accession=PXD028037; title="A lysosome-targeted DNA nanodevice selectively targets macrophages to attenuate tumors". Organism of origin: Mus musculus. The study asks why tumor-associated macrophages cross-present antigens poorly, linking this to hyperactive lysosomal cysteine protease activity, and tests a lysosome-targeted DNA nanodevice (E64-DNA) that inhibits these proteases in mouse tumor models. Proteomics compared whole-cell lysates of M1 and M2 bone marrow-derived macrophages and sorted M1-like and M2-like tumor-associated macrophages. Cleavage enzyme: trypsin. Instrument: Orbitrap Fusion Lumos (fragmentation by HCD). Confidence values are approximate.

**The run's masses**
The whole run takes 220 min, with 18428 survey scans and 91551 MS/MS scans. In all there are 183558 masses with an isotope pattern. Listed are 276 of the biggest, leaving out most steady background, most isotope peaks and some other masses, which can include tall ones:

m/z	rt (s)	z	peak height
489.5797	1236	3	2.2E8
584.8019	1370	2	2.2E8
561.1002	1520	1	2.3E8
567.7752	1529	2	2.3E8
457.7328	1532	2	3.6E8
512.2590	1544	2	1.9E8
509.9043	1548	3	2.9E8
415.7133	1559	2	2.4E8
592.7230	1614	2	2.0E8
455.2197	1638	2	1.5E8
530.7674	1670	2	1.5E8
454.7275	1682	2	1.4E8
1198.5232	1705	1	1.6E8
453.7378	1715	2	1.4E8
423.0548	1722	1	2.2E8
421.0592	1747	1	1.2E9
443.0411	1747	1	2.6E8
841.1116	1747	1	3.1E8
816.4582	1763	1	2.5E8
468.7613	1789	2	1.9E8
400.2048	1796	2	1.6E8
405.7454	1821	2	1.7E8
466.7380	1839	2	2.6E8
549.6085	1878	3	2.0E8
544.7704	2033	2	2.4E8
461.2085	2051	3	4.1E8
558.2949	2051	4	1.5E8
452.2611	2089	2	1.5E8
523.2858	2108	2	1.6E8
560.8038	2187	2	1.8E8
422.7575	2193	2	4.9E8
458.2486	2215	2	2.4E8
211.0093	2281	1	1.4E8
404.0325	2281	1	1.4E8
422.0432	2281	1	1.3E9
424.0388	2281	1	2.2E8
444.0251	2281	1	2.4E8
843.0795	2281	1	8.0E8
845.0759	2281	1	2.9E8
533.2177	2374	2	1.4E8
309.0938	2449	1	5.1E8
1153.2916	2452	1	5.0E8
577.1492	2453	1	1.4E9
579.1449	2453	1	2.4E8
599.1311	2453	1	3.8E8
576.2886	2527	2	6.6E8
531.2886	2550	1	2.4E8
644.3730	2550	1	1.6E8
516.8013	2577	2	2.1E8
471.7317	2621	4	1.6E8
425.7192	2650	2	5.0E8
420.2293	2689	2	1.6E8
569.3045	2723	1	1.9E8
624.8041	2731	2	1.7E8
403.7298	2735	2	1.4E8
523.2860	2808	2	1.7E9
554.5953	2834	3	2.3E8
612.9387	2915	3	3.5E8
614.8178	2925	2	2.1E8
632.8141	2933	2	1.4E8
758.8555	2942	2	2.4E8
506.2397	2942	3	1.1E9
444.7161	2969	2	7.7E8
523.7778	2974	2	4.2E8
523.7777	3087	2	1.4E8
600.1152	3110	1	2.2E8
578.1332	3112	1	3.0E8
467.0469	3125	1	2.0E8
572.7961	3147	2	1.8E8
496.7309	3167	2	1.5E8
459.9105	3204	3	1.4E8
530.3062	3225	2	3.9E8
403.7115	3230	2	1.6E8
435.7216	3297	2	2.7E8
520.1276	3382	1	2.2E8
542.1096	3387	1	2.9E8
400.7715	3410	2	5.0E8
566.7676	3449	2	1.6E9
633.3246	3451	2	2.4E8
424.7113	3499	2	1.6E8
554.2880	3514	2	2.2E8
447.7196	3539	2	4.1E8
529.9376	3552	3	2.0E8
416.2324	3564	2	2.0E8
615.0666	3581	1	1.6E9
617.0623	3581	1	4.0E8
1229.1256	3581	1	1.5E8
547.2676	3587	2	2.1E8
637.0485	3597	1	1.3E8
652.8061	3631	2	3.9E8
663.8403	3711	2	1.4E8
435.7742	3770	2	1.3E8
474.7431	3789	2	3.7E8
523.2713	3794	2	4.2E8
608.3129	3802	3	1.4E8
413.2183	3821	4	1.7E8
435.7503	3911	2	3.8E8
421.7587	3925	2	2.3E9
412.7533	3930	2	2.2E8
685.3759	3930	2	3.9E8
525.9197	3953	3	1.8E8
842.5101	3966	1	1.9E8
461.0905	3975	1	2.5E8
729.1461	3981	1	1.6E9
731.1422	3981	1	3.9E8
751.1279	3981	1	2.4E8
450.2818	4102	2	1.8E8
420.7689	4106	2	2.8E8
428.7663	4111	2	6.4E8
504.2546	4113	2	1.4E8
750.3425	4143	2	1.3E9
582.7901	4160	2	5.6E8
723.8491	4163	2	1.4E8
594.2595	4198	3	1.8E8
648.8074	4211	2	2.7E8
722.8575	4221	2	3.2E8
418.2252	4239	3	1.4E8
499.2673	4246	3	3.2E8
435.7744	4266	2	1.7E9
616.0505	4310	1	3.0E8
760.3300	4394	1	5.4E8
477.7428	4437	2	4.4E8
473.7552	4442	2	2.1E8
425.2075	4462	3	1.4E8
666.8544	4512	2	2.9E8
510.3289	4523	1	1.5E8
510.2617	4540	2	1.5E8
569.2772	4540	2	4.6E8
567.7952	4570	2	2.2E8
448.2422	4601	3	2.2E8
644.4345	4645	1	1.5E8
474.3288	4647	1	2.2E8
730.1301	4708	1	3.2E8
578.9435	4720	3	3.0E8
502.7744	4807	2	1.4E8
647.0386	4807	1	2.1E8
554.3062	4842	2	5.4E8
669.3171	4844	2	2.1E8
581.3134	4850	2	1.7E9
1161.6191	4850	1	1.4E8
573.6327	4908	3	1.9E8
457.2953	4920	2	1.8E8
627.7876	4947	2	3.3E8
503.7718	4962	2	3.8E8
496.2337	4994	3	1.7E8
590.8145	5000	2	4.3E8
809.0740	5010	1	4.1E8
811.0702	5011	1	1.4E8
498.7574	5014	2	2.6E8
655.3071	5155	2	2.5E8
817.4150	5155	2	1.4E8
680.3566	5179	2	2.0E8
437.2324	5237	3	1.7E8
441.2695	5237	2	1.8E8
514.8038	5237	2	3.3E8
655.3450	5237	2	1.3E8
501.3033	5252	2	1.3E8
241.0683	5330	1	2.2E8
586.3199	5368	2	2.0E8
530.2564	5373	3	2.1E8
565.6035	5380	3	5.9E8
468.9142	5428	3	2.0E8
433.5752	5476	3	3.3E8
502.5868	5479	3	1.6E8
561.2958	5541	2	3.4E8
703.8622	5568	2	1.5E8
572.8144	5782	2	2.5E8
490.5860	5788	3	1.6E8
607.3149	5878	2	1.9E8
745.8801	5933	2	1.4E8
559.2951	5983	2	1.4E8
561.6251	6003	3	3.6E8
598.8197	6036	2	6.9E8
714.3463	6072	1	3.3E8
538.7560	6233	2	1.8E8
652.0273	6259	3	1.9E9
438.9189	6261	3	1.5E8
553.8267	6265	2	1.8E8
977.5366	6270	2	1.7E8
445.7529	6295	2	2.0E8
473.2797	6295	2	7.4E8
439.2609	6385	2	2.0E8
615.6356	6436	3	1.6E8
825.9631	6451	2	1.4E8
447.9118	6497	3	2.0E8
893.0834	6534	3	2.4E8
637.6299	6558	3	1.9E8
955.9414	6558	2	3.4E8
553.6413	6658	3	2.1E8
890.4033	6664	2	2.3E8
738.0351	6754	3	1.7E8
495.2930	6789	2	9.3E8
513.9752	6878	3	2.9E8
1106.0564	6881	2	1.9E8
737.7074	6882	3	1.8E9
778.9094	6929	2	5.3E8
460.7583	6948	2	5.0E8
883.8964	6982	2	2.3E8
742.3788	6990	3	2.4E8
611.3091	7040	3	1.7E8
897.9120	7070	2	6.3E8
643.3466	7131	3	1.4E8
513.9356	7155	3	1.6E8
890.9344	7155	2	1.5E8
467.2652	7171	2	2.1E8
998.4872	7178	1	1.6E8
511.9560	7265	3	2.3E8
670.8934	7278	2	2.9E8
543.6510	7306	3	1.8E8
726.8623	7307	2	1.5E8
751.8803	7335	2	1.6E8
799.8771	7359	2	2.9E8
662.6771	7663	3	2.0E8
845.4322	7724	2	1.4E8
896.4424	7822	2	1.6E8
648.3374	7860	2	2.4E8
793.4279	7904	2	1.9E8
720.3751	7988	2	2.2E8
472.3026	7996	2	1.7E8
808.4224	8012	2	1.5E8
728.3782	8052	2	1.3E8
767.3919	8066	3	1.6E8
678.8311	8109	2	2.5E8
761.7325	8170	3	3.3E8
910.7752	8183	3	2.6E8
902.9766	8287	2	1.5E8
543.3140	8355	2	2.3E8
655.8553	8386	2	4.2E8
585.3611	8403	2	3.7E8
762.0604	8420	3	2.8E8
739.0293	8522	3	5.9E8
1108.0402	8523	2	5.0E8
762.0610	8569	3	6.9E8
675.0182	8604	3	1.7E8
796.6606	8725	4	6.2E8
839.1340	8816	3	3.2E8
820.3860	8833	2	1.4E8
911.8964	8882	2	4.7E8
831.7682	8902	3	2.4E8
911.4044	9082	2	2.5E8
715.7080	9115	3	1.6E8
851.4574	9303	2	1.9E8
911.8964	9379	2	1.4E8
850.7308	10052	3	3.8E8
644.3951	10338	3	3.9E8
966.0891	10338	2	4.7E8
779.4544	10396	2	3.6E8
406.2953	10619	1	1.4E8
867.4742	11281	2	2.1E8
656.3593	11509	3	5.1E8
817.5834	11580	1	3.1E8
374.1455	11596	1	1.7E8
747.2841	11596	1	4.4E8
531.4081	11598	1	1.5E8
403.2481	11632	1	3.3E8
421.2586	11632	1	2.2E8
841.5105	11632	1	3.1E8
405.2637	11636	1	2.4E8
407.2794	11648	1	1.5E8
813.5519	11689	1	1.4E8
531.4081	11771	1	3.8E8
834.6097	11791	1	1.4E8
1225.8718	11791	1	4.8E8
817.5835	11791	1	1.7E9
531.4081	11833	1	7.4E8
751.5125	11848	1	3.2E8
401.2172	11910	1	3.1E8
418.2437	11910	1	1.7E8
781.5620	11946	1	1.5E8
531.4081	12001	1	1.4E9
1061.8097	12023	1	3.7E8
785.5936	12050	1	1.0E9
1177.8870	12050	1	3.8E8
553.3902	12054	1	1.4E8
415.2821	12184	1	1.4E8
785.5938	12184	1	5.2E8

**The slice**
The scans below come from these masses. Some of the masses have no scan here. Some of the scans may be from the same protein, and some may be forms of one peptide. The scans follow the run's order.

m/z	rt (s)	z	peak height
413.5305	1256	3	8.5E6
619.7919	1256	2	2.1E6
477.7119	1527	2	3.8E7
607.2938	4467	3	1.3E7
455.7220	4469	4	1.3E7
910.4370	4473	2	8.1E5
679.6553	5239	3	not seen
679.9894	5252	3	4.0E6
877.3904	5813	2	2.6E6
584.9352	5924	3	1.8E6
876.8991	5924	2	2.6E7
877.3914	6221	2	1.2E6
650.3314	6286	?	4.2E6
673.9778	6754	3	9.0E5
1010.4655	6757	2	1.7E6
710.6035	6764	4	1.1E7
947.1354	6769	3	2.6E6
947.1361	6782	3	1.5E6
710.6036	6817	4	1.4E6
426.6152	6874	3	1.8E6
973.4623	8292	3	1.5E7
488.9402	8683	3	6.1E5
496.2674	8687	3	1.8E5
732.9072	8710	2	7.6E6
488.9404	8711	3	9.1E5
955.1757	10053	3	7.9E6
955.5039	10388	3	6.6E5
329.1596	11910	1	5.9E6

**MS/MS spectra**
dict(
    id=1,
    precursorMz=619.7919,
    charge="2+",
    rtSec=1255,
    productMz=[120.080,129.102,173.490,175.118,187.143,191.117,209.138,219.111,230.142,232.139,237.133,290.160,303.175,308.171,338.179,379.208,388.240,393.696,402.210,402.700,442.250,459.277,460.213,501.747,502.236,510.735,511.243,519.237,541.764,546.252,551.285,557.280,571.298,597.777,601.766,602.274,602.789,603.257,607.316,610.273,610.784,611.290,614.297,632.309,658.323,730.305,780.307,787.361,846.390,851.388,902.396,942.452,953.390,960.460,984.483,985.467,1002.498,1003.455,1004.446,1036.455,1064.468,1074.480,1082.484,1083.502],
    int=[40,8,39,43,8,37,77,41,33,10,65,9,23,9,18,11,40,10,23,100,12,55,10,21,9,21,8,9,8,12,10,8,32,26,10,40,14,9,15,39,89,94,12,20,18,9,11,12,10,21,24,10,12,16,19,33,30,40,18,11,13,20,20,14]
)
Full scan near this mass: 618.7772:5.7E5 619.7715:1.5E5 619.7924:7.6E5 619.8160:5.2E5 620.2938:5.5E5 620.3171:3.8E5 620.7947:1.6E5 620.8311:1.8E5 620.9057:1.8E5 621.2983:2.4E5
Proposed sequence: FATDETDRQR
Probability correct: 99%
Interpreted peaks: 120.08 (imm. F), 175.12 (y1), 191.12 (a2), 219.11 (b2), 303.18 (y2), 338.18 (y5 2+), 393.70 (y6-H2O 2+), 402.70 (y6 2+), 442.25 (y3-NH3), 459.28 (y3), 460.21 (y7 2+), 510.74 (y8 2+), 546.25 (y9 2+), 557.28 (y4-NH3), 610.78 (precursor-H2O 2+), 611.29 (precursor-H2O 2+ iso1), 658.32 (y5-NH3), 780.31 (b7), 787.36 (y6-NH3), 902.40 (y7-NH3), 1003.46 (y8-NH3), 1064.47 (b9), 1074.48 (y9-NH3)
Further peaks fit a co-eluting peptide: HVAALDEDRGR [z=2] - 232.14 (y2), 237.13 (b2), 308.17 (b3), 379.21 (b4), 388.24 (y3), 607.32 (b6), 632.31 (y5), 851.39 (b8), 1002.50 (y9)

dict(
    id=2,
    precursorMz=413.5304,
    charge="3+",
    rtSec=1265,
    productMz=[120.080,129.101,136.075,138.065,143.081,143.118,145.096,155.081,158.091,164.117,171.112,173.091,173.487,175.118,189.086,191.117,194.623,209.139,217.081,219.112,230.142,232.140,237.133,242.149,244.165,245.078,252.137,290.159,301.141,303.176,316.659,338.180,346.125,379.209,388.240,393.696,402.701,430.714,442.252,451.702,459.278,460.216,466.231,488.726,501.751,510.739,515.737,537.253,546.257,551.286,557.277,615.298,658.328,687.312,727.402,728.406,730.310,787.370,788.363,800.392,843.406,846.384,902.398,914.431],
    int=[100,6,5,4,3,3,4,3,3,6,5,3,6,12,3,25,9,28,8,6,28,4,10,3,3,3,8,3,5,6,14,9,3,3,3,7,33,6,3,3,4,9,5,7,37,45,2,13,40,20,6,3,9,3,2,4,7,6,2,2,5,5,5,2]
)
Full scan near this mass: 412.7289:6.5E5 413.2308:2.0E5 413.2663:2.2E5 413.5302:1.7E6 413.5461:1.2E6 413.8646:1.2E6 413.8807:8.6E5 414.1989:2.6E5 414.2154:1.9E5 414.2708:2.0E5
Same neutral mass as scan 1, at another charge and at about the same time. Recurring here: that scan's y1, y2, y3, y5 2+, y6 2+, y7 2+, y8 2+ and y9 2+.
Proposed sequence: FATDETDRQR
Probability correct: 99%
Interpreted peaks: 120.08 (imm. F), 145.10 (AT-CO internal), 155.08 (AT-H2O internal), 158.09 (y1-NH3), 173.09 (AT internal), 175.12 (y1), 189.09 (TD-CO internal), 191.12 (a2), 217.08 (TD internal), 219.11 (b2), 230.14 (y3 2+), 245.08 (DE internal), 303.18 (y2), 338.18 (y5 2+), 346.13 (TDE internal), 393.70 (y6-H2O 2+), 402.70 (y6 2+), 442.25 (y3-NH3), 451.70 (y7-NH3 2+), 459.28 (y3), 460.22 (y7 2+), 510.74 (y8 2+), 537.25 (y9-H2O 2+), 546.26 (y9 2+), 557.28 (y4-NH3), 658.33 (y5-NH3), 787.37 (y6-NH3), 902.40 (y7-NH3)

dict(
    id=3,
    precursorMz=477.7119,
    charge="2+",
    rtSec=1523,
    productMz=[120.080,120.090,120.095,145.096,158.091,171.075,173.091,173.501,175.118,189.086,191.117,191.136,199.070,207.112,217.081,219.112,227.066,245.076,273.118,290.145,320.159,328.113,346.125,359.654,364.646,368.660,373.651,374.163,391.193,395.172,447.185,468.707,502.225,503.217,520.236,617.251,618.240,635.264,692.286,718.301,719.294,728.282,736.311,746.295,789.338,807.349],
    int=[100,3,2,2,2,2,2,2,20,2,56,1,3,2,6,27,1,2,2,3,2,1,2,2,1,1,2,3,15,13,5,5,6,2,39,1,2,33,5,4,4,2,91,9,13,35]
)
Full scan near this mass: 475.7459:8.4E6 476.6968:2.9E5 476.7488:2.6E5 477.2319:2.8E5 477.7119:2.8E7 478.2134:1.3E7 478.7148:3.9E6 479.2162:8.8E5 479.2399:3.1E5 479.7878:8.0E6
Against scan 1, this peptide measures about 284.16 Da lighter. Shared peaks include that scan's b2 and y1. Moved by the same mass, divided by the ion's charge: that scan's y8 2+ to 368.66 (y6 2+ here).
Proposed sequence: FATDETDR
Probability correct: 99%
Interpreted peaks: 120.08 (imm. F), 145.10 (AT-CO internal), 158.09 (y1-NH3), 173.09 (AT internal), 175.12 (y1), 189.09 (TD-CO internal), 191.12 (a2), 199.07 (TD-H2O internal), 217.08 (TD internal), 219.11 (b2), 227.07 (DE-H2O internal), 245.08 (DE internal), 273.12 (y2-NH3), 290.15 (y2), 320.16 (b3), 328.11 (TDE-H2O internal), 346.13 (TDE internal), 359.65 (y6-H2O 2+), 368.66 (y6 2+), 374.16 (y3-NH3), 391.19 (y3), 395.17 (y7-H2O 2+), 468.71 (precursor-H2O 2+), 502.23 (y4-H2O), 520.24 (y4), 617.25 (y5-H2O), 618.24 (y5-NH3), 635.26 (y5), 718.30 (y6-H2O), 736.31 (y6), 789.34 (y7-H2O), 807.35 (y7)

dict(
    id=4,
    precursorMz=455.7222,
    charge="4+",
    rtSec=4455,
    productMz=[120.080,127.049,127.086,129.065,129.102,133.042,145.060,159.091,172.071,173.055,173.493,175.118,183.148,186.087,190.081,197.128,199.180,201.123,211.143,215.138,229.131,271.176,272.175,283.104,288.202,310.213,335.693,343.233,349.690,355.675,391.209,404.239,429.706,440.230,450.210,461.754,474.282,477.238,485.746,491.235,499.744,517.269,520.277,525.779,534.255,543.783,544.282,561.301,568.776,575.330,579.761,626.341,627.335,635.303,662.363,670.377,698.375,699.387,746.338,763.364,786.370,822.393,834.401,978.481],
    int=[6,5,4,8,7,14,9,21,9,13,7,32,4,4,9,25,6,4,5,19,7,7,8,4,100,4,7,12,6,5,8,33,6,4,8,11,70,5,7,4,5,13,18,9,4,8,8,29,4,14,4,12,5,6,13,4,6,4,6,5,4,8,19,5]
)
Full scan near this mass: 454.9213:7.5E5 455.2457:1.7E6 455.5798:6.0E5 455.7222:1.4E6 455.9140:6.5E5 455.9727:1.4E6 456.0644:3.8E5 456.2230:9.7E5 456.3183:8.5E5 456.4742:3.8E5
Proposed sequence: DGQGPLHHGVC(cam)STWIR
Probability correct: 99%
Interpreted peaks: 133.04 (imm. C(cam)), 145.06 (a2), 159.09 (imm. W), 173.06 (b2), 175.12 (y1), 183.15 (PL-CO internal), 186.09 (GQ internal), 211.14 (PL internal), 229.13 (y3-NH3 2+), 271.18 (y2-NH3), 283.10 (b3-H2O), 288.20 (y2), 450.21 (b9 2+), 474.28 (y3), 491.24 (b10-NH3 2+), 499.74 (b10 2+), 575.33 (y4), 579.76 (b11 2+), 662.36 (y5), 822.39 (y6), 978.48 (y8)

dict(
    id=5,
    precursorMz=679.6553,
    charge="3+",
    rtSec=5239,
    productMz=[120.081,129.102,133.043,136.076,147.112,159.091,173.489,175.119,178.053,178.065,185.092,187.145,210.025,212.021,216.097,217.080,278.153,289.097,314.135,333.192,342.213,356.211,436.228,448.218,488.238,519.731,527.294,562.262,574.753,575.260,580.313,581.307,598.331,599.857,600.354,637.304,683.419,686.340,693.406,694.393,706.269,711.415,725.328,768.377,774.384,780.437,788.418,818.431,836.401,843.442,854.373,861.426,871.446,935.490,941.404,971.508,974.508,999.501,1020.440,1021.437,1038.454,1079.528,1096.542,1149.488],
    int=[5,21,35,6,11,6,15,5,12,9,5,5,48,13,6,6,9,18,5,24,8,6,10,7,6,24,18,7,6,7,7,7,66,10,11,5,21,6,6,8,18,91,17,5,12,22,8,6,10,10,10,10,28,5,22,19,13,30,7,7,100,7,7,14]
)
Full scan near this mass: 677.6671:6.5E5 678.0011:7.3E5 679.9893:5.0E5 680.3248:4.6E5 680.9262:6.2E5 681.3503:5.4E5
Proposed sequence: QRLEALC(cam)QPSEYNDWK
Probability correct: 99%
Interpreted peaks: 129.10 (y1-H2O), 133.04 (imm. C(cam)), 136.08 (imm. Y), 147.11 (y1), 159.09 (imm. W), 185.09 (PS internal), 216.10 (y3-NH3 2+), 217.08 (SE internal), 289.10 (C(cam)Q internal), 314.14 (PSE internal), 333.19 (y2), 356.21 (b6 2+), 436.23 (b7 2+), 448.22 (y3), 519.73 (y8 2+), 527.29 (b4), 562.26 (y4), 574.75 (y9-H2O 2+), 580.31 (b5-H2O), 581.31 (b5-NH3), 598.33 (b5), 683.42 (a6), 693.41 (b6-H2O), 694.39 (b6-NH3), 706.27 (PSEYND internal), 711.42 (b6), 725.33 (y5), 854.37 (y6), 871.45 (b7), 941.40 (y7), 971.51 (a8), 999.50 (b8), 1020.44 (y8-H2O), 1021.44 (y8-NH3), 1038.45 (y8), 1079.53 (b9-NH3), 1096.54 (b9), 1149.49 (y9-NH3)

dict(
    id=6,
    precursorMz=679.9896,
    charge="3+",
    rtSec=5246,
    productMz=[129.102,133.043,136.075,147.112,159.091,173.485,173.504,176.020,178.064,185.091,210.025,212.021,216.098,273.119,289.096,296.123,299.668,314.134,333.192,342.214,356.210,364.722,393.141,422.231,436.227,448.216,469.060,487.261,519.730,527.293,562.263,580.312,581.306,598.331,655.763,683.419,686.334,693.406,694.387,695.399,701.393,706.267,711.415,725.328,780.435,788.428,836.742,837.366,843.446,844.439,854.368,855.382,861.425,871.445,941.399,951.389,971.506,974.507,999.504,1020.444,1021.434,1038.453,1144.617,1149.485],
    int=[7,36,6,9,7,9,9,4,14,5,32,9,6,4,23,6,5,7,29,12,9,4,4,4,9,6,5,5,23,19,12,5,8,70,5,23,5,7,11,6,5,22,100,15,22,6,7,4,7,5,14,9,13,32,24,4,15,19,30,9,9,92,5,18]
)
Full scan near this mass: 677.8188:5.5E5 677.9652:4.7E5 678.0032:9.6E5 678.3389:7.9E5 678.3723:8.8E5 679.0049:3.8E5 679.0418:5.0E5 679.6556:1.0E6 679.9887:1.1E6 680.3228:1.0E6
Proposed sequence: QRLEALC(cam)QPSEYNDWK at M+1
Probability correct: 99%
Interpreted peaks: 129.10 (y1-H2O), 133.04 (imm. C(cam)), 136.08 (imm. Y), 147.11 (y1), 159.09 (imm. W), 185.09 (PS internal), 216.10 (y3-NH3 2+), 273.12 (y4-NH3 2+), 289.10 (C(cam)Q internal), 296.12 (PSE-H2O internal), 299.67 (b5 2+), 314.13 (PSE internal), 333.19 (y2), 356.21 (b6 2+), 393.14 (YND internal), 436.23 (b7 2+), 448.22 (y3), 519.73 (y8 2+), 527.29 (b4), 562.26 (y4), 581.31 (b5-NH3), 598.33 (b5), 683.42 (a6), 693.41 (b6-H2O), 694.39 (b6-NH3), 706.27 (PSEYND internal), 711.42 (b6), 725.33 (y5), 843.45 (a7), 854.37 (y6), 871.45 (b7), 941.40 (y7), 971.51 (a8), 999.50 (b8), 1020.44 (y8-H2O), 1021.43 (y8-NH3), 1038.45 (y8), 1149.49 (y9-NH3)

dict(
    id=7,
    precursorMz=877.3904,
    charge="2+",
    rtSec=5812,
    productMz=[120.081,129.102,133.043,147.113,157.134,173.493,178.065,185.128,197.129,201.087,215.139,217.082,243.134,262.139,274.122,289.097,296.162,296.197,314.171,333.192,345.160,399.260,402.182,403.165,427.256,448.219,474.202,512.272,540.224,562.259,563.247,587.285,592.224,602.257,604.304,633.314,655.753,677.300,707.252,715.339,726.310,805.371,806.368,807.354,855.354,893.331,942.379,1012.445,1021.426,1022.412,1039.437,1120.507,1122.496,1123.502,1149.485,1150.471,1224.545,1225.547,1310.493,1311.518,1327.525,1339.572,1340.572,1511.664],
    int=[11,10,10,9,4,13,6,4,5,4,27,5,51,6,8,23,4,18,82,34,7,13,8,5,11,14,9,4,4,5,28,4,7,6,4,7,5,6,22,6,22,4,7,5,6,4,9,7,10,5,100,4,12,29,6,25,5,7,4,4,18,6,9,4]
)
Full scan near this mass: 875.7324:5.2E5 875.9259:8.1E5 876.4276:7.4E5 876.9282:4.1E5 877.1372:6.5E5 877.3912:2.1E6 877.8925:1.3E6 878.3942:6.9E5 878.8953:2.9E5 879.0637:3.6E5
Relative to scan 5, the neutral mass is about 283.18 Da lighter. The peaks in common include that scan's y1, y2 and y3.
Proposed sequence: LEALC(cam)QPSEYN(deam)DWK
Probability correct: 99%
Interpreted peaks: 129.10 (y1-H2O), 133.04 (imm. C(cam)), 147.11 (y1), 157.13 (AL-CO internal), 185.13 (AL internal), 201.09 (EA internal), 215.14 (a2), 217.08 (SE internal), 243.13 (b2), 274.12 (LC(cam) internal), 289.10 (C(cam)Q internal), 296.16 (b3-H2O), 314.17 (b3), 333.19 (y2), 345.16 (ALC(cam) internal), 399.26 (a4), 402.18 (LC(cam)Q internal), 427.26 (b4), 448.22 (y3), 474.20 (EALC(cam) internal), 563.25 (y4), 587.29 (b5), 592.22 (PSEYN(deam) internal), 655.75 (y10-NH3 2+), 707.25 (PSEYN(deam)D internal), 715.34 (b6), 726.31 (y5), 855.35 (y6), 942.38 (y7), 1021.43 (y8-H2O), 1022.41 (y8-NH3), 1039.44 (y8), 1149.49 (y9-H2O), 1150.47 (y9-NH3), 1310.49 (y10-NH3), 1327.53 (y10)

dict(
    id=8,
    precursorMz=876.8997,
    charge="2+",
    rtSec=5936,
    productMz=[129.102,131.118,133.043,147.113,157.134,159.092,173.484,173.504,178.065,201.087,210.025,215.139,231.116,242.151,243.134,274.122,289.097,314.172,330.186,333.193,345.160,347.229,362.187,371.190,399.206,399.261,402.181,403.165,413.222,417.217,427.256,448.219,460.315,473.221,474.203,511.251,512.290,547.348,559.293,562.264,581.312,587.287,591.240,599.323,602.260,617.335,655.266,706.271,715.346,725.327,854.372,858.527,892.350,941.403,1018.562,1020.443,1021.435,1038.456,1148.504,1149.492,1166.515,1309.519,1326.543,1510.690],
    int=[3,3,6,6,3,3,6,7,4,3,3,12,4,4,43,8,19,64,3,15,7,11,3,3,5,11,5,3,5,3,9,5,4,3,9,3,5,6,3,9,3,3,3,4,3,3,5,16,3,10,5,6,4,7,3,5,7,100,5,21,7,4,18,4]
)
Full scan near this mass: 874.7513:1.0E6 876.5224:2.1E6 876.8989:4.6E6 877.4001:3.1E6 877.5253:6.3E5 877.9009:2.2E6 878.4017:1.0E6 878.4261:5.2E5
Relative to scan 7, the neutral mass is about 0.98 Da lighter. Recurring here: that scan's b2, b3, b4, b5, b6, y1, y2 and y3. Shifted by that mass: scan 7's y4 to 562.26, y5 to 725.33, y6 to 854.37, y7 to 941.40, y8 to 1038.46.
Proposed sequence: LEALC(cam)QPSEYNDWK
Probability correct: 99%
Interpreted peaks: 129.10 (y1-H2O), 133.04 (imm. C(cam)), 147.11 (y1), 159.09 (imm. W), 201.09 (EA internal), 215.14 (a2), 243.13 (b2), 274.12 (LC(cam) internal), 289.10 (C(cam)Q internal), 314.17 (b3), 333.19 (y2), 345.16 (ALC(cam) internal), 399.26 (a4), 402.18 (LC(cam)Q internal), 427.26 (b4), 448.22 (y3), 473.22 (ALC(cam)Q internal), 474.20 (EALC(cam) internal), 559.29 (a5), 562.26 (y4), 587.29 (b5), 591.24 (PSEYN internal), 655.27 (y10-NH3 2+), 706.27 (PSEYND internal), 715.35 (b6), 725.33 (y5), 854.37 (y6), 941.40 (y7), 1020.44 (y8-H2O), 1021.44 (y8-NH3), 1038.46 (y8), 1148.50 (y9-H2O), 1149.49 (y9-NH3), 1166.52 (y9), 1309.52 (y10-NH3), 1326.54 (y10)

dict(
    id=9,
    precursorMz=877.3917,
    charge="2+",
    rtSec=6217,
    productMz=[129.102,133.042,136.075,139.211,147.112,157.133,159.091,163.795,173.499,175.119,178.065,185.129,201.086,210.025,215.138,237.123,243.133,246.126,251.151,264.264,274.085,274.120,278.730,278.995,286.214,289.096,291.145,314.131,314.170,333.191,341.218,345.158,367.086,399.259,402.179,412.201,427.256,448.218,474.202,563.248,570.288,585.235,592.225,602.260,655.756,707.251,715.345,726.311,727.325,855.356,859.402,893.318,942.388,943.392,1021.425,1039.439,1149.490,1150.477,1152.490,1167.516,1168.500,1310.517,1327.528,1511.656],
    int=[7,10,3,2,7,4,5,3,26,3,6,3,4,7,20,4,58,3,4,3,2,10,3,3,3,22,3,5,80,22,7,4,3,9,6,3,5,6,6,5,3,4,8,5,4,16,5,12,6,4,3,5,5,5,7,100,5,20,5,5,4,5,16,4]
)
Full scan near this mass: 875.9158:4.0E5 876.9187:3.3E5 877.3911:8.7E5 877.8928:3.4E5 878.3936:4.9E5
The same precursor as scan 7, but 7 min later. The peaks in common include scan 7's y2, y3, y4, y5, y6, y7, y8 and y10.
Proposed sequence: LEALC(cam)QPSEYN(deam)DWK
Probability correct: 99%
Interpreted peaks: 129.10 (y1-H2O), 133.04 (imm. C(cam)), 136.08 (imm. Y), 147.11 (y1), 157.13 (AL-CO internal), 159.09 (imm. W), 185.13 (AL internal), 201.09 (EA internal), 215.14 (a2), 243.13 (b2), 246.13 (LC(cam)-CO internal), 274.12 (LC(cam) internal), 289.10 (C(cam)Q internal), 314.17 (b3), 333.19 (y2), 345.16 (ALC(cam) internal), 399.26 (a4), 402.18 (LC(cam)Q internal), 427.26 (b4), 448.22 (y3), 474.20 (EALC(cam) internal), 563.25 (y4), 592.23 (PSEYN(deam) internal), 655.76 (y10-NH3 2+), 707.25 (PSEYN(deam)D internal), 715.35 (b6), 726.31 (y5), 855.36 (y6), 942.39 (y7), 943.39 (y7 iso1), 1021.43 (y8-H2O), 1039.44 (y8), 1149.49 (y9-H2O), 1150.48 (y9-NH3), 1167.52 (y9), 1310.52 (y10-NH3), 1327.53 (y10), 1511.66 (y12)

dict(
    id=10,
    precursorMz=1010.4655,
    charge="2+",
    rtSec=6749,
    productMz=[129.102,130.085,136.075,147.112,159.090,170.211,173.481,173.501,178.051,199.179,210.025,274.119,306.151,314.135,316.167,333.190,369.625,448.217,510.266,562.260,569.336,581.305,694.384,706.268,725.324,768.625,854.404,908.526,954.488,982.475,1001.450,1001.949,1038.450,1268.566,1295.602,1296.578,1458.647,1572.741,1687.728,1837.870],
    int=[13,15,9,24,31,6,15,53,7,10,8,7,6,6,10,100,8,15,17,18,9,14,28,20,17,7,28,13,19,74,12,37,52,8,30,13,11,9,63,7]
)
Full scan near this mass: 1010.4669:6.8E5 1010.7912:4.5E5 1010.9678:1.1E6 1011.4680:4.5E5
Relative to scan 5, the neutral mass is about 17.03 Da lighter. The peaks in common include scan 5's y1, y2, y3, y4, y5 and y8. Moved by the same mass: that scan's b4 to 510.27, b5 to 581.31, b6 to 694.38, b7 to 854.40, b8 to 982.48.
Proposed sequence: (pyro)-QRLEALC(cam)QPSEYNDWK
Probability correct: 99%
Interpreted peaks: 129.10 (y1-H2O), 130.09 (y1-NH3), 136.08 (imm. Y), 147.11 (y1), 159.09 (imm. W), 274.12 (LC(cam) internal), 314.14 (PSE internal), 316.17 (y2-NH3), 333.19 (y2), 448.22 (y3), 510.27 (b4), 562.26 (y4), 581.31 (b5), 694.38 (b6), 706.27 (PSEYND internal), 725.32 (y5), 854.40 (b7), 982.48 (b8), 1001.45 (precursor-H2O 2+), 1001.95 (precursor-NH3 2+), 1038.45 (y8), 1295.60 (b11), 1458.65 (b12), 1687.73 (b14)

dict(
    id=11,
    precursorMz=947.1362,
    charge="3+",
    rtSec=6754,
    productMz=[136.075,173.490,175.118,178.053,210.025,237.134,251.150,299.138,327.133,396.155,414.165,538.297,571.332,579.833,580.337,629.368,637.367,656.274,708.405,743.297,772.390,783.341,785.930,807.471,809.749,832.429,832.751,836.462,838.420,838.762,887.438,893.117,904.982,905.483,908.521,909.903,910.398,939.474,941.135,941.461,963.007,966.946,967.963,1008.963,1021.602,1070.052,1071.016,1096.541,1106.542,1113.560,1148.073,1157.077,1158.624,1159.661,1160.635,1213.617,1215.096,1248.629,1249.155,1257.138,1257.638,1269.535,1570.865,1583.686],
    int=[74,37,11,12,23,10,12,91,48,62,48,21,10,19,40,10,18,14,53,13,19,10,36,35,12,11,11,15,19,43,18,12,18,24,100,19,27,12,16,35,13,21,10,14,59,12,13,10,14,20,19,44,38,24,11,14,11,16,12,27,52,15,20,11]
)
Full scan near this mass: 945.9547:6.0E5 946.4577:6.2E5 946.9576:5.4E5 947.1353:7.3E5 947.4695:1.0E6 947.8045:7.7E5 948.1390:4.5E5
Proposed sequence: YYSISSSQDHTPSEVHLTVAVVTYR
Probability correct: 99%
Interpreted peaks: 136.08 (imm. Y), 175.12 (y1), 237.13 (VH internal), 251.15 (HL internal), 299.14 (a2), 327.13 (b2), 396.16 (b3-H2O), 414.17 (b3), 538.30 (y4), 579.83 (y10 2+), 629.37 (y11 2+), 637.37 (y5), 708.41 (y6), 785.93 (y14 2+), 807.47 (y7), 836.46 (y15 2+), 838.42 (y23 3+), 904.98 (y16 2+), 905.48 (y16 2+ iso1), 908.52 (y8), 909.90 (b16 2+), 910.40 (b16 2+ iso1), 941.14 (precursor-H2O 3+), 941.46 (precursor-NH3 3+), 1021.60 (y9), 1070.05 (y19 2+), 1113.56 (y20 2+), 1148.07 (y21-H2O 2+), 1157.08 (y21 2+), 1213.62 (y22 2+), 1248.63 (y23-NH3 2+), 1257.14 (y23 2+), 1257.64 (y23 2+ iso1), 1269.54 (b11), 1570.87 (y14)

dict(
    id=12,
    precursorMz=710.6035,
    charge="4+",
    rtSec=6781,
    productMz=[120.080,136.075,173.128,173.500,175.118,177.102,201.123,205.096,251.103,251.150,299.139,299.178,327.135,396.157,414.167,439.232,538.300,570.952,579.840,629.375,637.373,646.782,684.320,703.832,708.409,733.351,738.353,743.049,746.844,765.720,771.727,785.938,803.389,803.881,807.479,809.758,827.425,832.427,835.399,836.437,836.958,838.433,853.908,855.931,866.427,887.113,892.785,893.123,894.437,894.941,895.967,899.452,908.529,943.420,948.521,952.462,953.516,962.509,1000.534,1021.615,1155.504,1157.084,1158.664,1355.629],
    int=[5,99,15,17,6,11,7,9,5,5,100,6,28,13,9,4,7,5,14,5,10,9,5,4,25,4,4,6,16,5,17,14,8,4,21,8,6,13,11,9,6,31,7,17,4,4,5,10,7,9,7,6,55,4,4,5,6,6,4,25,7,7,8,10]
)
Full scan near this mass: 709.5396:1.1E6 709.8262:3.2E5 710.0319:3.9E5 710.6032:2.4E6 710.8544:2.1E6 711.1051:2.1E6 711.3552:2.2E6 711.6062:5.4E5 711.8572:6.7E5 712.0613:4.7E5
Same neutral mass as scan 11, at another charge and at about the same time. Recurring here: that scan's y7, y8, y9, y10 2+, y11 2+, y14 2+, y21 2+ and y23 3+.
Proposed sequence: YYSISSSQDHTPSEVHLTVAVVTYR
Probability correct: 99%
Interpreted peaks: 136.08 (imm. Y), 173.13 (SI-CO internal), 175.12 (y1), 201.12 (SI internal), 251.10 (YS internal), 251.15 (HL internal), 299.14 (a2), 327.14 (b2), 396.16 (b3-H2O), 414.17 (b3), 439.23 (y3), 538.30 (y4), 579.84 (y10 2+), 629.38 (y11 2+), 637.37 (y5), 708.41 (y6), 771.73 (y21 3+), 785.94 (y14 2+), 807.48 (y7), 838.43 (y23 3+), 892.79 (y24 3+), 893.12 (y24 3+ iso1), 908.53 (y8), 953.52 (y17-H2O 2+), 962.51 (y17 2+), 1021.62 (y9), 1157.08 (y21 2+), 1158.66 (y10)

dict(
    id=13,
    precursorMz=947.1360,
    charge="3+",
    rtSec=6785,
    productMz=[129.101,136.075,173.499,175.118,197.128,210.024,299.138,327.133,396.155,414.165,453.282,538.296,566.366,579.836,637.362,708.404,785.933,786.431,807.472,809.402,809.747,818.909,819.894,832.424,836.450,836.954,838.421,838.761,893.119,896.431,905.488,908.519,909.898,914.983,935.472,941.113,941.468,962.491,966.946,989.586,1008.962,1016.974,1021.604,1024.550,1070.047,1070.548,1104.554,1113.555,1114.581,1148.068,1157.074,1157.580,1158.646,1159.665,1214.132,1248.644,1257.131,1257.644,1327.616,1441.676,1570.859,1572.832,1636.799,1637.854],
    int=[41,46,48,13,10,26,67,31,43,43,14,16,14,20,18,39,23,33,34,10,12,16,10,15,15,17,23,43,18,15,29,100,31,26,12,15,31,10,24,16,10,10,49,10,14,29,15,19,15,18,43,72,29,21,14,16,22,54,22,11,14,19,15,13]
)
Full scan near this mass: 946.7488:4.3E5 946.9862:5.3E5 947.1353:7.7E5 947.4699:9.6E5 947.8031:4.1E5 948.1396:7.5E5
The same precursor as scan 11. Recurring here: that scan's y14, y14 2+, y15 2+, y19 2+, y20 2+, y21 2+, y23 2+ and y23 3+.
Proposed sequence: YYSISSSQDHTPSEVHLTVAVVTYR
Probability correct: 99%
Interpreted peaks: 136.08 (imm. Y), 175.12 (y1), 299.14 (a2), 327.13 (b2), 396.16 (b3-H2O), 414.17 (b3), 538.30 (y4), 579.84 (y10 2+), 637.36 (y5), 708.40 (y6), 785.93 (y14 2+), 786.43 (y14 2+ iso1), 807.47 (y7), 836.45 (y15 2+), 836.95 (y15 2+ iso1), 838.42 (y23 3+), 838.76 (y23 3+ iso1), 908.52 (y8), 909.90 (b16 2+), 941.47 (precursor-NH3 3+), 962.49 (y17 2+), 1016.97 (b18 2+), 1021.60 (y9), 1070.05 (y19 2+), 1070.55 (y19 2+ iso1), 1104.55 (y20-H2O 2+), 1113.56 (y20 2+), 1148.07 (y21-H2O 2+), 1157.07 (y21 2+), 1157.58 (y21 2+ iso1), 1158.65 (y10), 1257.13 (y23 2+), 1257.64 (y23 2+ iso1), 1570.86 (y14)

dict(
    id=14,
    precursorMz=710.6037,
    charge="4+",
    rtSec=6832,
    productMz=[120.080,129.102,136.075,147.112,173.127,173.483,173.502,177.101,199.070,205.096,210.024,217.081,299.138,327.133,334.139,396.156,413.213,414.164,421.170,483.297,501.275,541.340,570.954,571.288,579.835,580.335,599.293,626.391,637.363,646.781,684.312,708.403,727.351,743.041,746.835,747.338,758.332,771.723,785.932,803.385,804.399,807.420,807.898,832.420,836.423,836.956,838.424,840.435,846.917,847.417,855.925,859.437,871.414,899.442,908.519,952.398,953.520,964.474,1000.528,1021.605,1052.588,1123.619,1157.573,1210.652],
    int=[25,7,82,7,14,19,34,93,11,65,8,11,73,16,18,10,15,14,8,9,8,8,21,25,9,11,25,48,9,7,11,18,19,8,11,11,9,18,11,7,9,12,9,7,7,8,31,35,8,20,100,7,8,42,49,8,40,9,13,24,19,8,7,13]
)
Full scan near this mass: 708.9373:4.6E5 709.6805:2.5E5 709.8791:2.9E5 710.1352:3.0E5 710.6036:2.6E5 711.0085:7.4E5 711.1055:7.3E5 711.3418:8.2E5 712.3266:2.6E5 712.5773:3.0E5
The same neutral mass as scan 13, in a different charge state. The peaks in common include scan 13's b3, y5, y6, y8, y9, y10 2+, y14 2+ and y23 3+.
Proposed sequence: YYSISSSQDHTPSEVHLTVAVVTYR
Probability correct: 90%
Interpreted peaks: 136.08 (imm. Y), 299.14 (a2), 327.13 (b2), 396.16 (b3-H2O), 414.16 (b3), 579.84 (y10 2+), 580.34 (y10 2+ iso1), 637.36 (y5), 708.40 (y6), 771.72 (y21 3+), 785.93 (y14 2+), 838.42 (y23 3+), 908.52 (y8), 1021.61 (y9)

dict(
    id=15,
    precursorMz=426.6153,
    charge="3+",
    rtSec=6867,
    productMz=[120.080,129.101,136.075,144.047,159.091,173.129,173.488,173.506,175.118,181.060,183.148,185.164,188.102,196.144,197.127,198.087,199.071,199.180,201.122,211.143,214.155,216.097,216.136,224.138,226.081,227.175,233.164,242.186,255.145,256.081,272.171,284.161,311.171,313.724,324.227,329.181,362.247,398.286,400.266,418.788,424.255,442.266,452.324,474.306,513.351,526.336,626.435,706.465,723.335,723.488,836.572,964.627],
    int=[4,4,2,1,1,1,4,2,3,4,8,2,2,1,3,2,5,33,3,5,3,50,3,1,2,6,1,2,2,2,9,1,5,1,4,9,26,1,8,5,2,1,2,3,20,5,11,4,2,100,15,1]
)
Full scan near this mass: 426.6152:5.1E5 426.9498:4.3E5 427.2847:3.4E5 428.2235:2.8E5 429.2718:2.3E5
Proposed sequence: LLSQLPILKPR
Probability correct: 99%
Interpreted peaks: 173.13 (LS-CO internal), 175.12 (y1), 183.15 (LP-CO internal), 188.10 (SQ-CO internal), 198.09 (SQ-H2O internal), 199.18 (a2), 201.12 (LS internal), 211.14 (LP internal), 216.10 (SQ internal), 227.18 (b2), 242.19 (LK internal), 255.15 (y2-NH3), 272.17 (y2), 311.17 (LSQ-H2O internal), 313.72 (y5 2+), 324.23 (LPI internal), 329.18 (LSQ internal), 362.25 (y6 2+), 400.27 (y3), 418.79 (y7 2+), 424.26 (b4-H2O), 442.27 (b4), 452.32 (PILK internal), 474.31 (y8-NH3 2+), 513.35 (y4), 526.34 (y9 2+), 626.44 (y5), 706.47 (y6-NH3), 723.49 (y6), 836.57 (y7), 964.63 (y8)

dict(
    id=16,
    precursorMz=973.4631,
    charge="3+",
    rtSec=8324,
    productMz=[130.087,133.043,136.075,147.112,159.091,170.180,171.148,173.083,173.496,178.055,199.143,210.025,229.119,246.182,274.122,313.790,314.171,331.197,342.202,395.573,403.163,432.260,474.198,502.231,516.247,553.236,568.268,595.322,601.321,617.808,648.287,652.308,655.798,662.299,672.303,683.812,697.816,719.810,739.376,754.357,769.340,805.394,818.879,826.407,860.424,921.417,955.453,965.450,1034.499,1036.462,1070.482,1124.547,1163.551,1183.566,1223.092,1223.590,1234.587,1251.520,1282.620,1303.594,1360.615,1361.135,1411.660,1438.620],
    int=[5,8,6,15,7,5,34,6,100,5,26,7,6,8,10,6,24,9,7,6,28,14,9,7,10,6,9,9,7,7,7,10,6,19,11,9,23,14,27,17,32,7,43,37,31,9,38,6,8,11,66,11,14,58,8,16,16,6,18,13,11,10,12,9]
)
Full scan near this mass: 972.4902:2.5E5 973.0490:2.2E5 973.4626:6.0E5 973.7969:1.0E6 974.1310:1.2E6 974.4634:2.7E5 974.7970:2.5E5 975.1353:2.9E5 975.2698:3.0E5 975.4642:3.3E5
Proposed sequence: VVDC(cam)PTPHQTVC(cam)LEVLDESGSYWVK
Probability correct: 99%
Interpreted peaks: 130.09 (y1-NH3), 133.04 (imm. C(cam)), 136.08 (imm. Y), 147.11 (y1), 159.09 (imm. W), 171.15 (a2), 199.14 (b2), 229.12 (EV internal), 246.18 (y2), 274.12 (C(cam)L internal), 314.17 (b3), 342.20 (LEV internal), 403.16 (C(cam)LE internal), 432.26 (y3), 474.20 (b4), 502.23 (VC(cam)LE internal), 553.24 (b5-H2O), 568.27 (b10 2+), 595.32 (y4), 617.81 (b11 2+), 672.30 (b6), 697.82 (b12 2+), 739.38 (y6), 754.36 (b13 2+), 769.34 (b7), 818.88 (b14 2+), 826.41 (y7), 955.45 (y8), 1070.48 (y9), 1183.57 (y10), 1223.09 (y21 2+), 1223.59 (y21 2+ iso1), 1234.59 (b11), 1282.62 (y11), 1360.62 (y23 2+), 1411.66 (y12)

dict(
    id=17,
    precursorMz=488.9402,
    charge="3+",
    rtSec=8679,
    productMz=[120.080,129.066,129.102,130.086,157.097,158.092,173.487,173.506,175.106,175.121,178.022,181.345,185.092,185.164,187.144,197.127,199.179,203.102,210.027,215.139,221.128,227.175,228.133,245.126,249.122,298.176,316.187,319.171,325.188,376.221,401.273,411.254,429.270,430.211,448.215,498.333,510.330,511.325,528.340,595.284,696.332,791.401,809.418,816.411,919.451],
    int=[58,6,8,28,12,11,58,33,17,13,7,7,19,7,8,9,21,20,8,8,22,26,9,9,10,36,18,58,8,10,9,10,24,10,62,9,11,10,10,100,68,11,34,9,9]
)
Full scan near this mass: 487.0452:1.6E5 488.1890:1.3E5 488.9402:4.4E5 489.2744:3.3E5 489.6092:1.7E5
Proposed sequence: TTLLVQLTFEGSR
Probability correct: 99%
Interpreted peaks: 120.08 (imm. F), 158.09 (y1-NH3), 175.11 (a2), 175.12 (y1), 185.09 (b2-H2O), 187.14 (TL-CO internal), 197.13 (TL-H2O internal), 199.18 (LL-CO internal), 203.10 (b2), 215.14 (TL internal), 221.13 (TF-CO internal), 227.18 (LL internal), 228.13 (VQ internal), 245.13 (y2-NH3), 249.12 (TF internal), 298.18 (b3-H2O), 316.19 (b3), 319.17 (y3), 401.27 (a4), 429.27 (b4), 430.21 (y4-H2O), 448.22 (y4), 510.33 (b5-H2O), 528.34 (b5), 595.28 (y5), 696.33 (y6), 791.40 (y7-H2O), 809.42 (y7)

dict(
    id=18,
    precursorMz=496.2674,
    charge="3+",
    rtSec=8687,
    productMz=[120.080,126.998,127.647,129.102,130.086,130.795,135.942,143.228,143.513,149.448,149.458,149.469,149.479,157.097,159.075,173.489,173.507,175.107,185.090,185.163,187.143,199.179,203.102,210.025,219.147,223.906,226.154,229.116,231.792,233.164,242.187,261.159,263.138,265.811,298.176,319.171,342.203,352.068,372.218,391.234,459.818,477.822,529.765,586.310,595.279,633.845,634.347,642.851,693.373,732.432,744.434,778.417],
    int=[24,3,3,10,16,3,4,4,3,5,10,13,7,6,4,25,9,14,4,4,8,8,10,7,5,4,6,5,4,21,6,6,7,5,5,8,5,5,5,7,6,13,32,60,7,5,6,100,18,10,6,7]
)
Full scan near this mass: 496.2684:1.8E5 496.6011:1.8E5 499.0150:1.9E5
Proposed sequence: no reliable match

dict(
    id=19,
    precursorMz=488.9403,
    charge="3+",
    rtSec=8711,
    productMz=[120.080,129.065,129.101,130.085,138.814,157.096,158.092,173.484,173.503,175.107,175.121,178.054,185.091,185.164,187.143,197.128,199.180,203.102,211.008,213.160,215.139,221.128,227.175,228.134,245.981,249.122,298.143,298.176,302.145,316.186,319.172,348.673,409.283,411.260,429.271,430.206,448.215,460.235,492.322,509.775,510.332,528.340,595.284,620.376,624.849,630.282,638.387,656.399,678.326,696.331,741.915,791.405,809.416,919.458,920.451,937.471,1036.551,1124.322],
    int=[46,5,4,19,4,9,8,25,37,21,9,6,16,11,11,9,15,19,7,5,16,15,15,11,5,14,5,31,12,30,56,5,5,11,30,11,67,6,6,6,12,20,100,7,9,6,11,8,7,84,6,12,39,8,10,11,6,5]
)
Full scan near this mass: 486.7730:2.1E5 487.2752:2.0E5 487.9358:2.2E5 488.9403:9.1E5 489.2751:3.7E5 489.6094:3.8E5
The same precursor as scan 17. Recurring here: that scan's b4, b5, y1, y3, y4, y5, y6 and y7.
Proposed sequence: TTLLVQLTFEGSR
Probability correct: 99%
Interpreted peaks: 120.08 (imm. F), 158.09 (y1-NH3), 175.11 (a2), 175.12 (y1), 185.09 (b2-H2O), 185.16 (LV-CO internal), 187.14 (TL-CO internal), 197.13 (TL-H2O internal), 199.18 (LL-CO internal), 203.10 (b2), 213.16 (LV internal), 215.14 (TL internal), 221.13 (TF-CO internal), 227.18 (LL internal), 228.13 (VQ internal), 249.12 (TF internal), 298.14 (y5 2+), 298.18 (b3-H2O), 302.15 (y3-NH3), 316.19 (b3), 319.17 (y3), 348.67 (y6 2+), 411.26 (b4-H2O), 429.27 (b4), 430.21 (y4-H2O), 448.22 (y4), 460.24 (y8-H2O 2+), 509.78 (y9-H2O 2+), 510.33 (b5-H2O), 528.34 (b5), 595.28 (y5), 638.39 (b6-H2O), 656.40 (b6), 678.33 (y6-H2O), 696.33 (y6), 791.41 (y7-H2O), 809.42 (y7), 919.46 (y8-H2O), 920.45 (y8-NH3), 937.47 (y8), 1036.55 (y9)

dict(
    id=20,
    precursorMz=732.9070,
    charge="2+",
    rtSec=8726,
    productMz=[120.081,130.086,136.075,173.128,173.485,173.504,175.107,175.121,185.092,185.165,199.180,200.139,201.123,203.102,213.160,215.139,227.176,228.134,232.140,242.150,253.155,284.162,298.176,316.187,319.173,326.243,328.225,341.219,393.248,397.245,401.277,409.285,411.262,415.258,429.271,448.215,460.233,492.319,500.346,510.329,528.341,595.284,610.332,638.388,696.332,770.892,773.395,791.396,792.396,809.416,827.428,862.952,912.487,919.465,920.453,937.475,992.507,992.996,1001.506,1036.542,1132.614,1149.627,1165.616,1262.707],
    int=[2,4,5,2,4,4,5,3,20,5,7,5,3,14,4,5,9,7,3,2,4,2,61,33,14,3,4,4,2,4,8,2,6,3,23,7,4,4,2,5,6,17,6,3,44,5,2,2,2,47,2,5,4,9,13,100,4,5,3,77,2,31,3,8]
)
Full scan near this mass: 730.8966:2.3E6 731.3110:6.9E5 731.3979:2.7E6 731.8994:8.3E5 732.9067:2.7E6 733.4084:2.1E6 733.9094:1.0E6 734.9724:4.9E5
Same neutral mass as scan 19, in a different charge state and at about the same time. Shared peaks include scan 19's y1, y3, y4, y5, y6, y7, y8 and y9.
Proposed sequence: TTLLVQLTFEGSR
Probability correct: 99%
Interpreted peaks: 120.08 (imm. F), 175.11 (a2), 175.12 (y1), 185.09 (b2-H2O), 185.17 (LV-CO internal), 199.18 (LL-CO internal), 200.14 (VQ-CO internal), 203.10 (b2), 213.16 (LV internal), 215.14 (TL internal), 227.18 (LL internal), 228.13 (VQ internal), 242.15 (QL internal), 298.18 (b3-H2O), 316.19 (b3), 319.17 (y3), 326.24 (LLV internal), 328.23 (TLL internal), 341.22 (LVQ internal), 401.28 (a4), 411.26 (b4-H2O), 429.27 (b4), 448.22 (y4), 460.23 (y8-H2O 2+), 500.35 (a5), 510.33 (b5-H2O), 528.34 (b5), 595.28 (y5), 638.39 (b6-H2O), 696.33 (y6), 792.40 (y7-NH3), 809.42 (y7), 919.47 (y8-H2O), 920.45 (y8-NH3), 937.48 (y8), 1036.54 (y9), 1149.63 (y10), 1262.71 (y11)

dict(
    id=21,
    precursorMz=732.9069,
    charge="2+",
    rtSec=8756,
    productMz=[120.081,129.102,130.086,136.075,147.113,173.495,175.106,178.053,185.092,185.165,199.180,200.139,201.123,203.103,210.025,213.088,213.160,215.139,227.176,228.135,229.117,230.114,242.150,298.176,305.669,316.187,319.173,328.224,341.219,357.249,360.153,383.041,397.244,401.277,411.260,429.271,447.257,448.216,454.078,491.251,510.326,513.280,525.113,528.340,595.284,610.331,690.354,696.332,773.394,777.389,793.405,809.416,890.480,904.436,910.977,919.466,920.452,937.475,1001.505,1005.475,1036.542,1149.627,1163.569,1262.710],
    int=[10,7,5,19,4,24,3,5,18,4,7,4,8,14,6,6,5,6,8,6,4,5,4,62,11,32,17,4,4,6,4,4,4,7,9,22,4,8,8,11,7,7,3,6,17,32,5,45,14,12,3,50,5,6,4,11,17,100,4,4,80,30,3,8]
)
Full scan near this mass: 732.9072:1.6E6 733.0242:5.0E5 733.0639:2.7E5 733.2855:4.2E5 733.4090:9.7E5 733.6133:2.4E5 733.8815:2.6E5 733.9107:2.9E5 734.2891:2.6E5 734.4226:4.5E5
The same neutral mass as scan 19, in a different charge state. Shared peaks include that scan's b5, y3, y4, y5, y6, y7, y8 and y9.
Proposed sequence: TTLLVQLTFEGSR
Probability correct: 99%
Interpreted peaks: 120.08 (imm. F), 175.11 (a2), 185.09 (b2-H2O), 185.17 (LV-CO internal), 199.18 (LL-CO internal), 200.14 (VQ-CO internal), 203.10 (b2), 213.16 (LV internal), 215.14 (TL internal), 227.18 (LL internal), 228.14 (VQ internal), 242.15 (QL internal), 298.18 (b3-H2O), 316.19 (b3), 319.17 (y3), 328.22 (TLL internal), 341.22 (LVQ internal), 401.28 (a4), 411.26 (b4-H2O), 429.27 (b4), 448.22 (y4), 491.25 (LTFE internal), 510.33 (b5-H2O), 528.34 (b5), 595.28 (y5), 696.33 (y6), 809.42 (y7), 919.47 (y8-H2O), 920.45 (y8-NH3), 937.48 (y8), 1036.54 (y9), 1149.63 (y10), 1262.71 (y11)

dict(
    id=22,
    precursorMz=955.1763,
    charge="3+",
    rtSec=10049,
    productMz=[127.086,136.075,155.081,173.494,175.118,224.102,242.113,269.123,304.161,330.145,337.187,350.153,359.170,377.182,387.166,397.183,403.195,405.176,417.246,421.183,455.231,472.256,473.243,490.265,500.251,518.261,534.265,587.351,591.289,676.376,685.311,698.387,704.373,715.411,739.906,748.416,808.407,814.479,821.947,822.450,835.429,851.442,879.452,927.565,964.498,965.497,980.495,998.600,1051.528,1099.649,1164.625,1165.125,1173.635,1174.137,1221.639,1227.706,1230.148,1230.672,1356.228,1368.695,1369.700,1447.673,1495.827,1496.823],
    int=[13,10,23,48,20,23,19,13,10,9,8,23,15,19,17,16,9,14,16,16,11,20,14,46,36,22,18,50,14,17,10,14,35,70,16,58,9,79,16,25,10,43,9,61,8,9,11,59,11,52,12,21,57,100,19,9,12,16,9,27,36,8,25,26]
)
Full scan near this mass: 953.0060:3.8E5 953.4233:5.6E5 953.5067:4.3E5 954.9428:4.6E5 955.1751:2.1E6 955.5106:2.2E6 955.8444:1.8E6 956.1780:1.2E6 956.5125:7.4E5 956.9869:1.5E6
Proposed sequence: GPSYLPGEHLGIFPGNQTALVQGILER
Probability correct: 99%
Interpreted peaks: 127.09 (a2), 136.08 (imm. Y), 155.08 (b2), 175.12 (y1), 224.10 (b3-H2O), 242.11 (b3), 269.12 (PGN internal), 304.16 (y2), 377.18 (a4), 387.17 (b4-H2O), 397.18 (PGNQ internal), 405.18 (b4), 417.25 (y3), 421.18 (PGEH internal), 490.27 (a5), 500.25 (b5-H2O), 518.26 (b5), 534.27 (PGEHL internal), 587.35 (y5), 591.29 (PGEHLG internal), 698.39 (y6-NH3), 715.41 (y6), 739.91 (y14-NH3 2+), 748.42 (y14 2+), 814.48 (y7), 821.95 (y15 2+), 822.45 (y15 2+ iso1), 927.57 (y8), 998.60 (y9), 1051.53 (b10), 1099.65 (y10), 1164.63 (y22-H2O 2+), 1165.13 (y22-NH3 2+), 1173.64 (y22 2+), 1174.14 (y22 2+ iso1), 1227.71 (y11), 1368.70 (b13), 1369.70 (b13 iso1), 1495.83 (y14), 1496.82 (y14 iso1)

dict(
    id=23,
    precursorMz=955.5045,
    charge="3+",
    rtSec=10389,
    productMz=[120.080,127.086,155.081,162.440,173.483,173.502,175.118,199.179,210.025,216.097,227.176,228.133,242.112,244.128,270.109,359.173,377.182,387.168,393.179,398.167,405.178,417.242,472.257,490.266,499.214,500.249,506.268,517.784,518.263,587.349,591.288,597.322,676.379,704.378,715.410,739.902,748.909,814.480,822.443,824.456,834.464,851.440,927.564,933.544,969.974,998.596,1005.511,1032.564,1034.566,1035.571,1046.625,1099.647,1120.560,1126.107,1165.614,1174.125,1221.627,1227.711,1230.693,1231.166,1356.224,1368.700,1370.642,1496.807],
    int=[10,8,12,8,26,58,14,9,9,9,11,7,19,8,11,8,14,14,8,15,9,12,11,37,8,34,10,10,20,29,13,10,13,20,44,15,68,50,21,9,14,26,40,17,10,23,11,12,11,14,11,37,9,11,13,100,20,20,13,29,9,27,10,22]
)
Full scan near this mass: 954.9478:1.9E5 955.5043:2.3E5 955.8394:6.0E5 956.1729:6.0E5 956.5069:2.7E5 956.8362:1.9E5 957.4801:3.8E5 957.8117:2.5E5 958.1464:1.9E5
Compared with scan 22, the neutral mass is about 0.98 Da heavier. Recurring here: that scan's y3, y5, y6, y7, y8, y9, y10 and y11. Shifted by that mass, divided by the ion's charge: scan 22's y14 to 1496.81, y14 2+ to 748.91, y15 2+ to 822.44, y22 2+ to 1174.13.
Proposed sequence: GPSYLPGEHLGIFPGN(deam)QTALVQGILER
Probability correct: 95%
Interpreted peaks: 120.08 (imm. F), 127.09 (a2), 155.08 (b2), 175.12 (y1), 199.18 (IL-CO internal), 227.18 (IL internal), 228.13 (VQ internal), 242.11 (b3), 270.11 (PGN(deam) internal), 377.18 (a4), 387.17 (b4-H2O), 398.17 (PGN(deam)Q internal), 405.18 (b4), 417.24 (y3), 490.27 (a5), 499.21 (PGN(deam)QT internal), 500.25 (b5-H2O), 518.26 (b5), 587.35 (y5), 591.29 (PGEHLG internal), 715.41 (y6), 739.90 (y14-H2O 2+), 748.91 (y14 2+), 814.48 (y7), 822.44 (y15 2+), 927.56 (y8), 998.60 (y9), 1032.56 (y19 2+), 1099.65 (y10), 1165.61 (y22-NH3 2+), 1174.13 (y22 2+), 1221.63 (b12), 1227.71 (y11), 1368.70 (b13), 1496.81 (y14)

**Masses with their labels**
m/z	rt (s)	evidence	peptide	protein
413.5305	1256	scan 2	FATDETDRQR	Nos2
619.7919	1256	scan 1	FATDETDRQR	Nos2
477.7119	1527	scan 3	FATDETDR	Nos2
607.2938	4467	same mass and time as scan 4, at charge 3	DGQGPLHHGVC(cam)STWIR	Nos2
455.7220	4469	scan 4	DGQGPLHHGVC(cam)STWIR	Nos2
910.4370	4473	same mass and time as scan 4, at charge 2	DGQGPLHHGVC(cam)STWIR	Nos2
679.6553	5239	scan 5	QRLEALC(cam)QPSEYNDWK	Nos2
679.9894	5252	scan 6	QRLEALC(cam)QPSEYNDWK at M+1	Nos2
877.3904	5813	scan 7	LEALC(cam)QPSEYN(deam)DWK	Nos2
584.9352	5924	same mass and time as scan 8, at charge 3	LEALC(cam)QPSEYNDWK	Nos2
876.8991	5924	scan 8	LEALC(cam)QPSEYNDWK	Nos2
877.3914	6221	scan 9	LEALC(cam)QPSEYN(deam)DWK	Nos2
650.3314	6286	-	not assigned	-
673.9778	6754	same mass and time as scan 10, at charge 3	(pyro)-QRLEALC(cam)QPSEYNDWK	Nos2
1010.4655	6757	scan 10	(pyro)-QRLEALC(cam)QPSEYNDWK	Nos2
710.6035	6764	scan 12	YYSISSSQDHTPSEVHLTVAVVTYR	Nos2
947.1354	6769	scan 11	YYSISSSQDHTPSEVHLTVAVVTYR	Nos2
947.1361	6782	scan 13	YYSISSSQDHTPSEVHLTVAVVTYR	Nos2
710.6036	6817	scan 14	YYSISSSQDHTPSEVHLTVAVVTYR	Nos2
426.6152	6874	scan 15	LLSQLPILKPR	Nos2
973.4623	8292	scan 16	VVDC(cam)PTPHQTVC(cam)LEVLDESGSYWVK	Nos2
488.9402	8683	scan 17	TTLLVQLTFEGSR	Nos2
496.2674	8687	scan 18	not assigned	-
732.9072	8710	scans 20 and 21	TTLLVQLTFEGSR	Nos2
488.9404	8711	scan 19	TTLLVQLTFEGSR	Nos2
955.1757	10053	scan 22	GPSYLPGEHLGIFPGNQTALVQGILER	Nos2
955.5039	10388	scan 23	GPSYLPGEHLGIFPGN(deam)QTALVQGILER	Nos2
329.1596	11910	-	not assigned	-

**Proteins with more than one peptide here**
- Scans 1, 2, 3, 4, 5, 6, 7, 8, 9, 10, 11, 12, 13, 14, 15, 16, 17, 19, 20, 21, 22 and 23: 10 peptides of Nitric oxide synthase, inducible (Nos2, P29477). These scans cover residues 745-809, 843-866, 890-925 and 928-943 of its 1144 residues.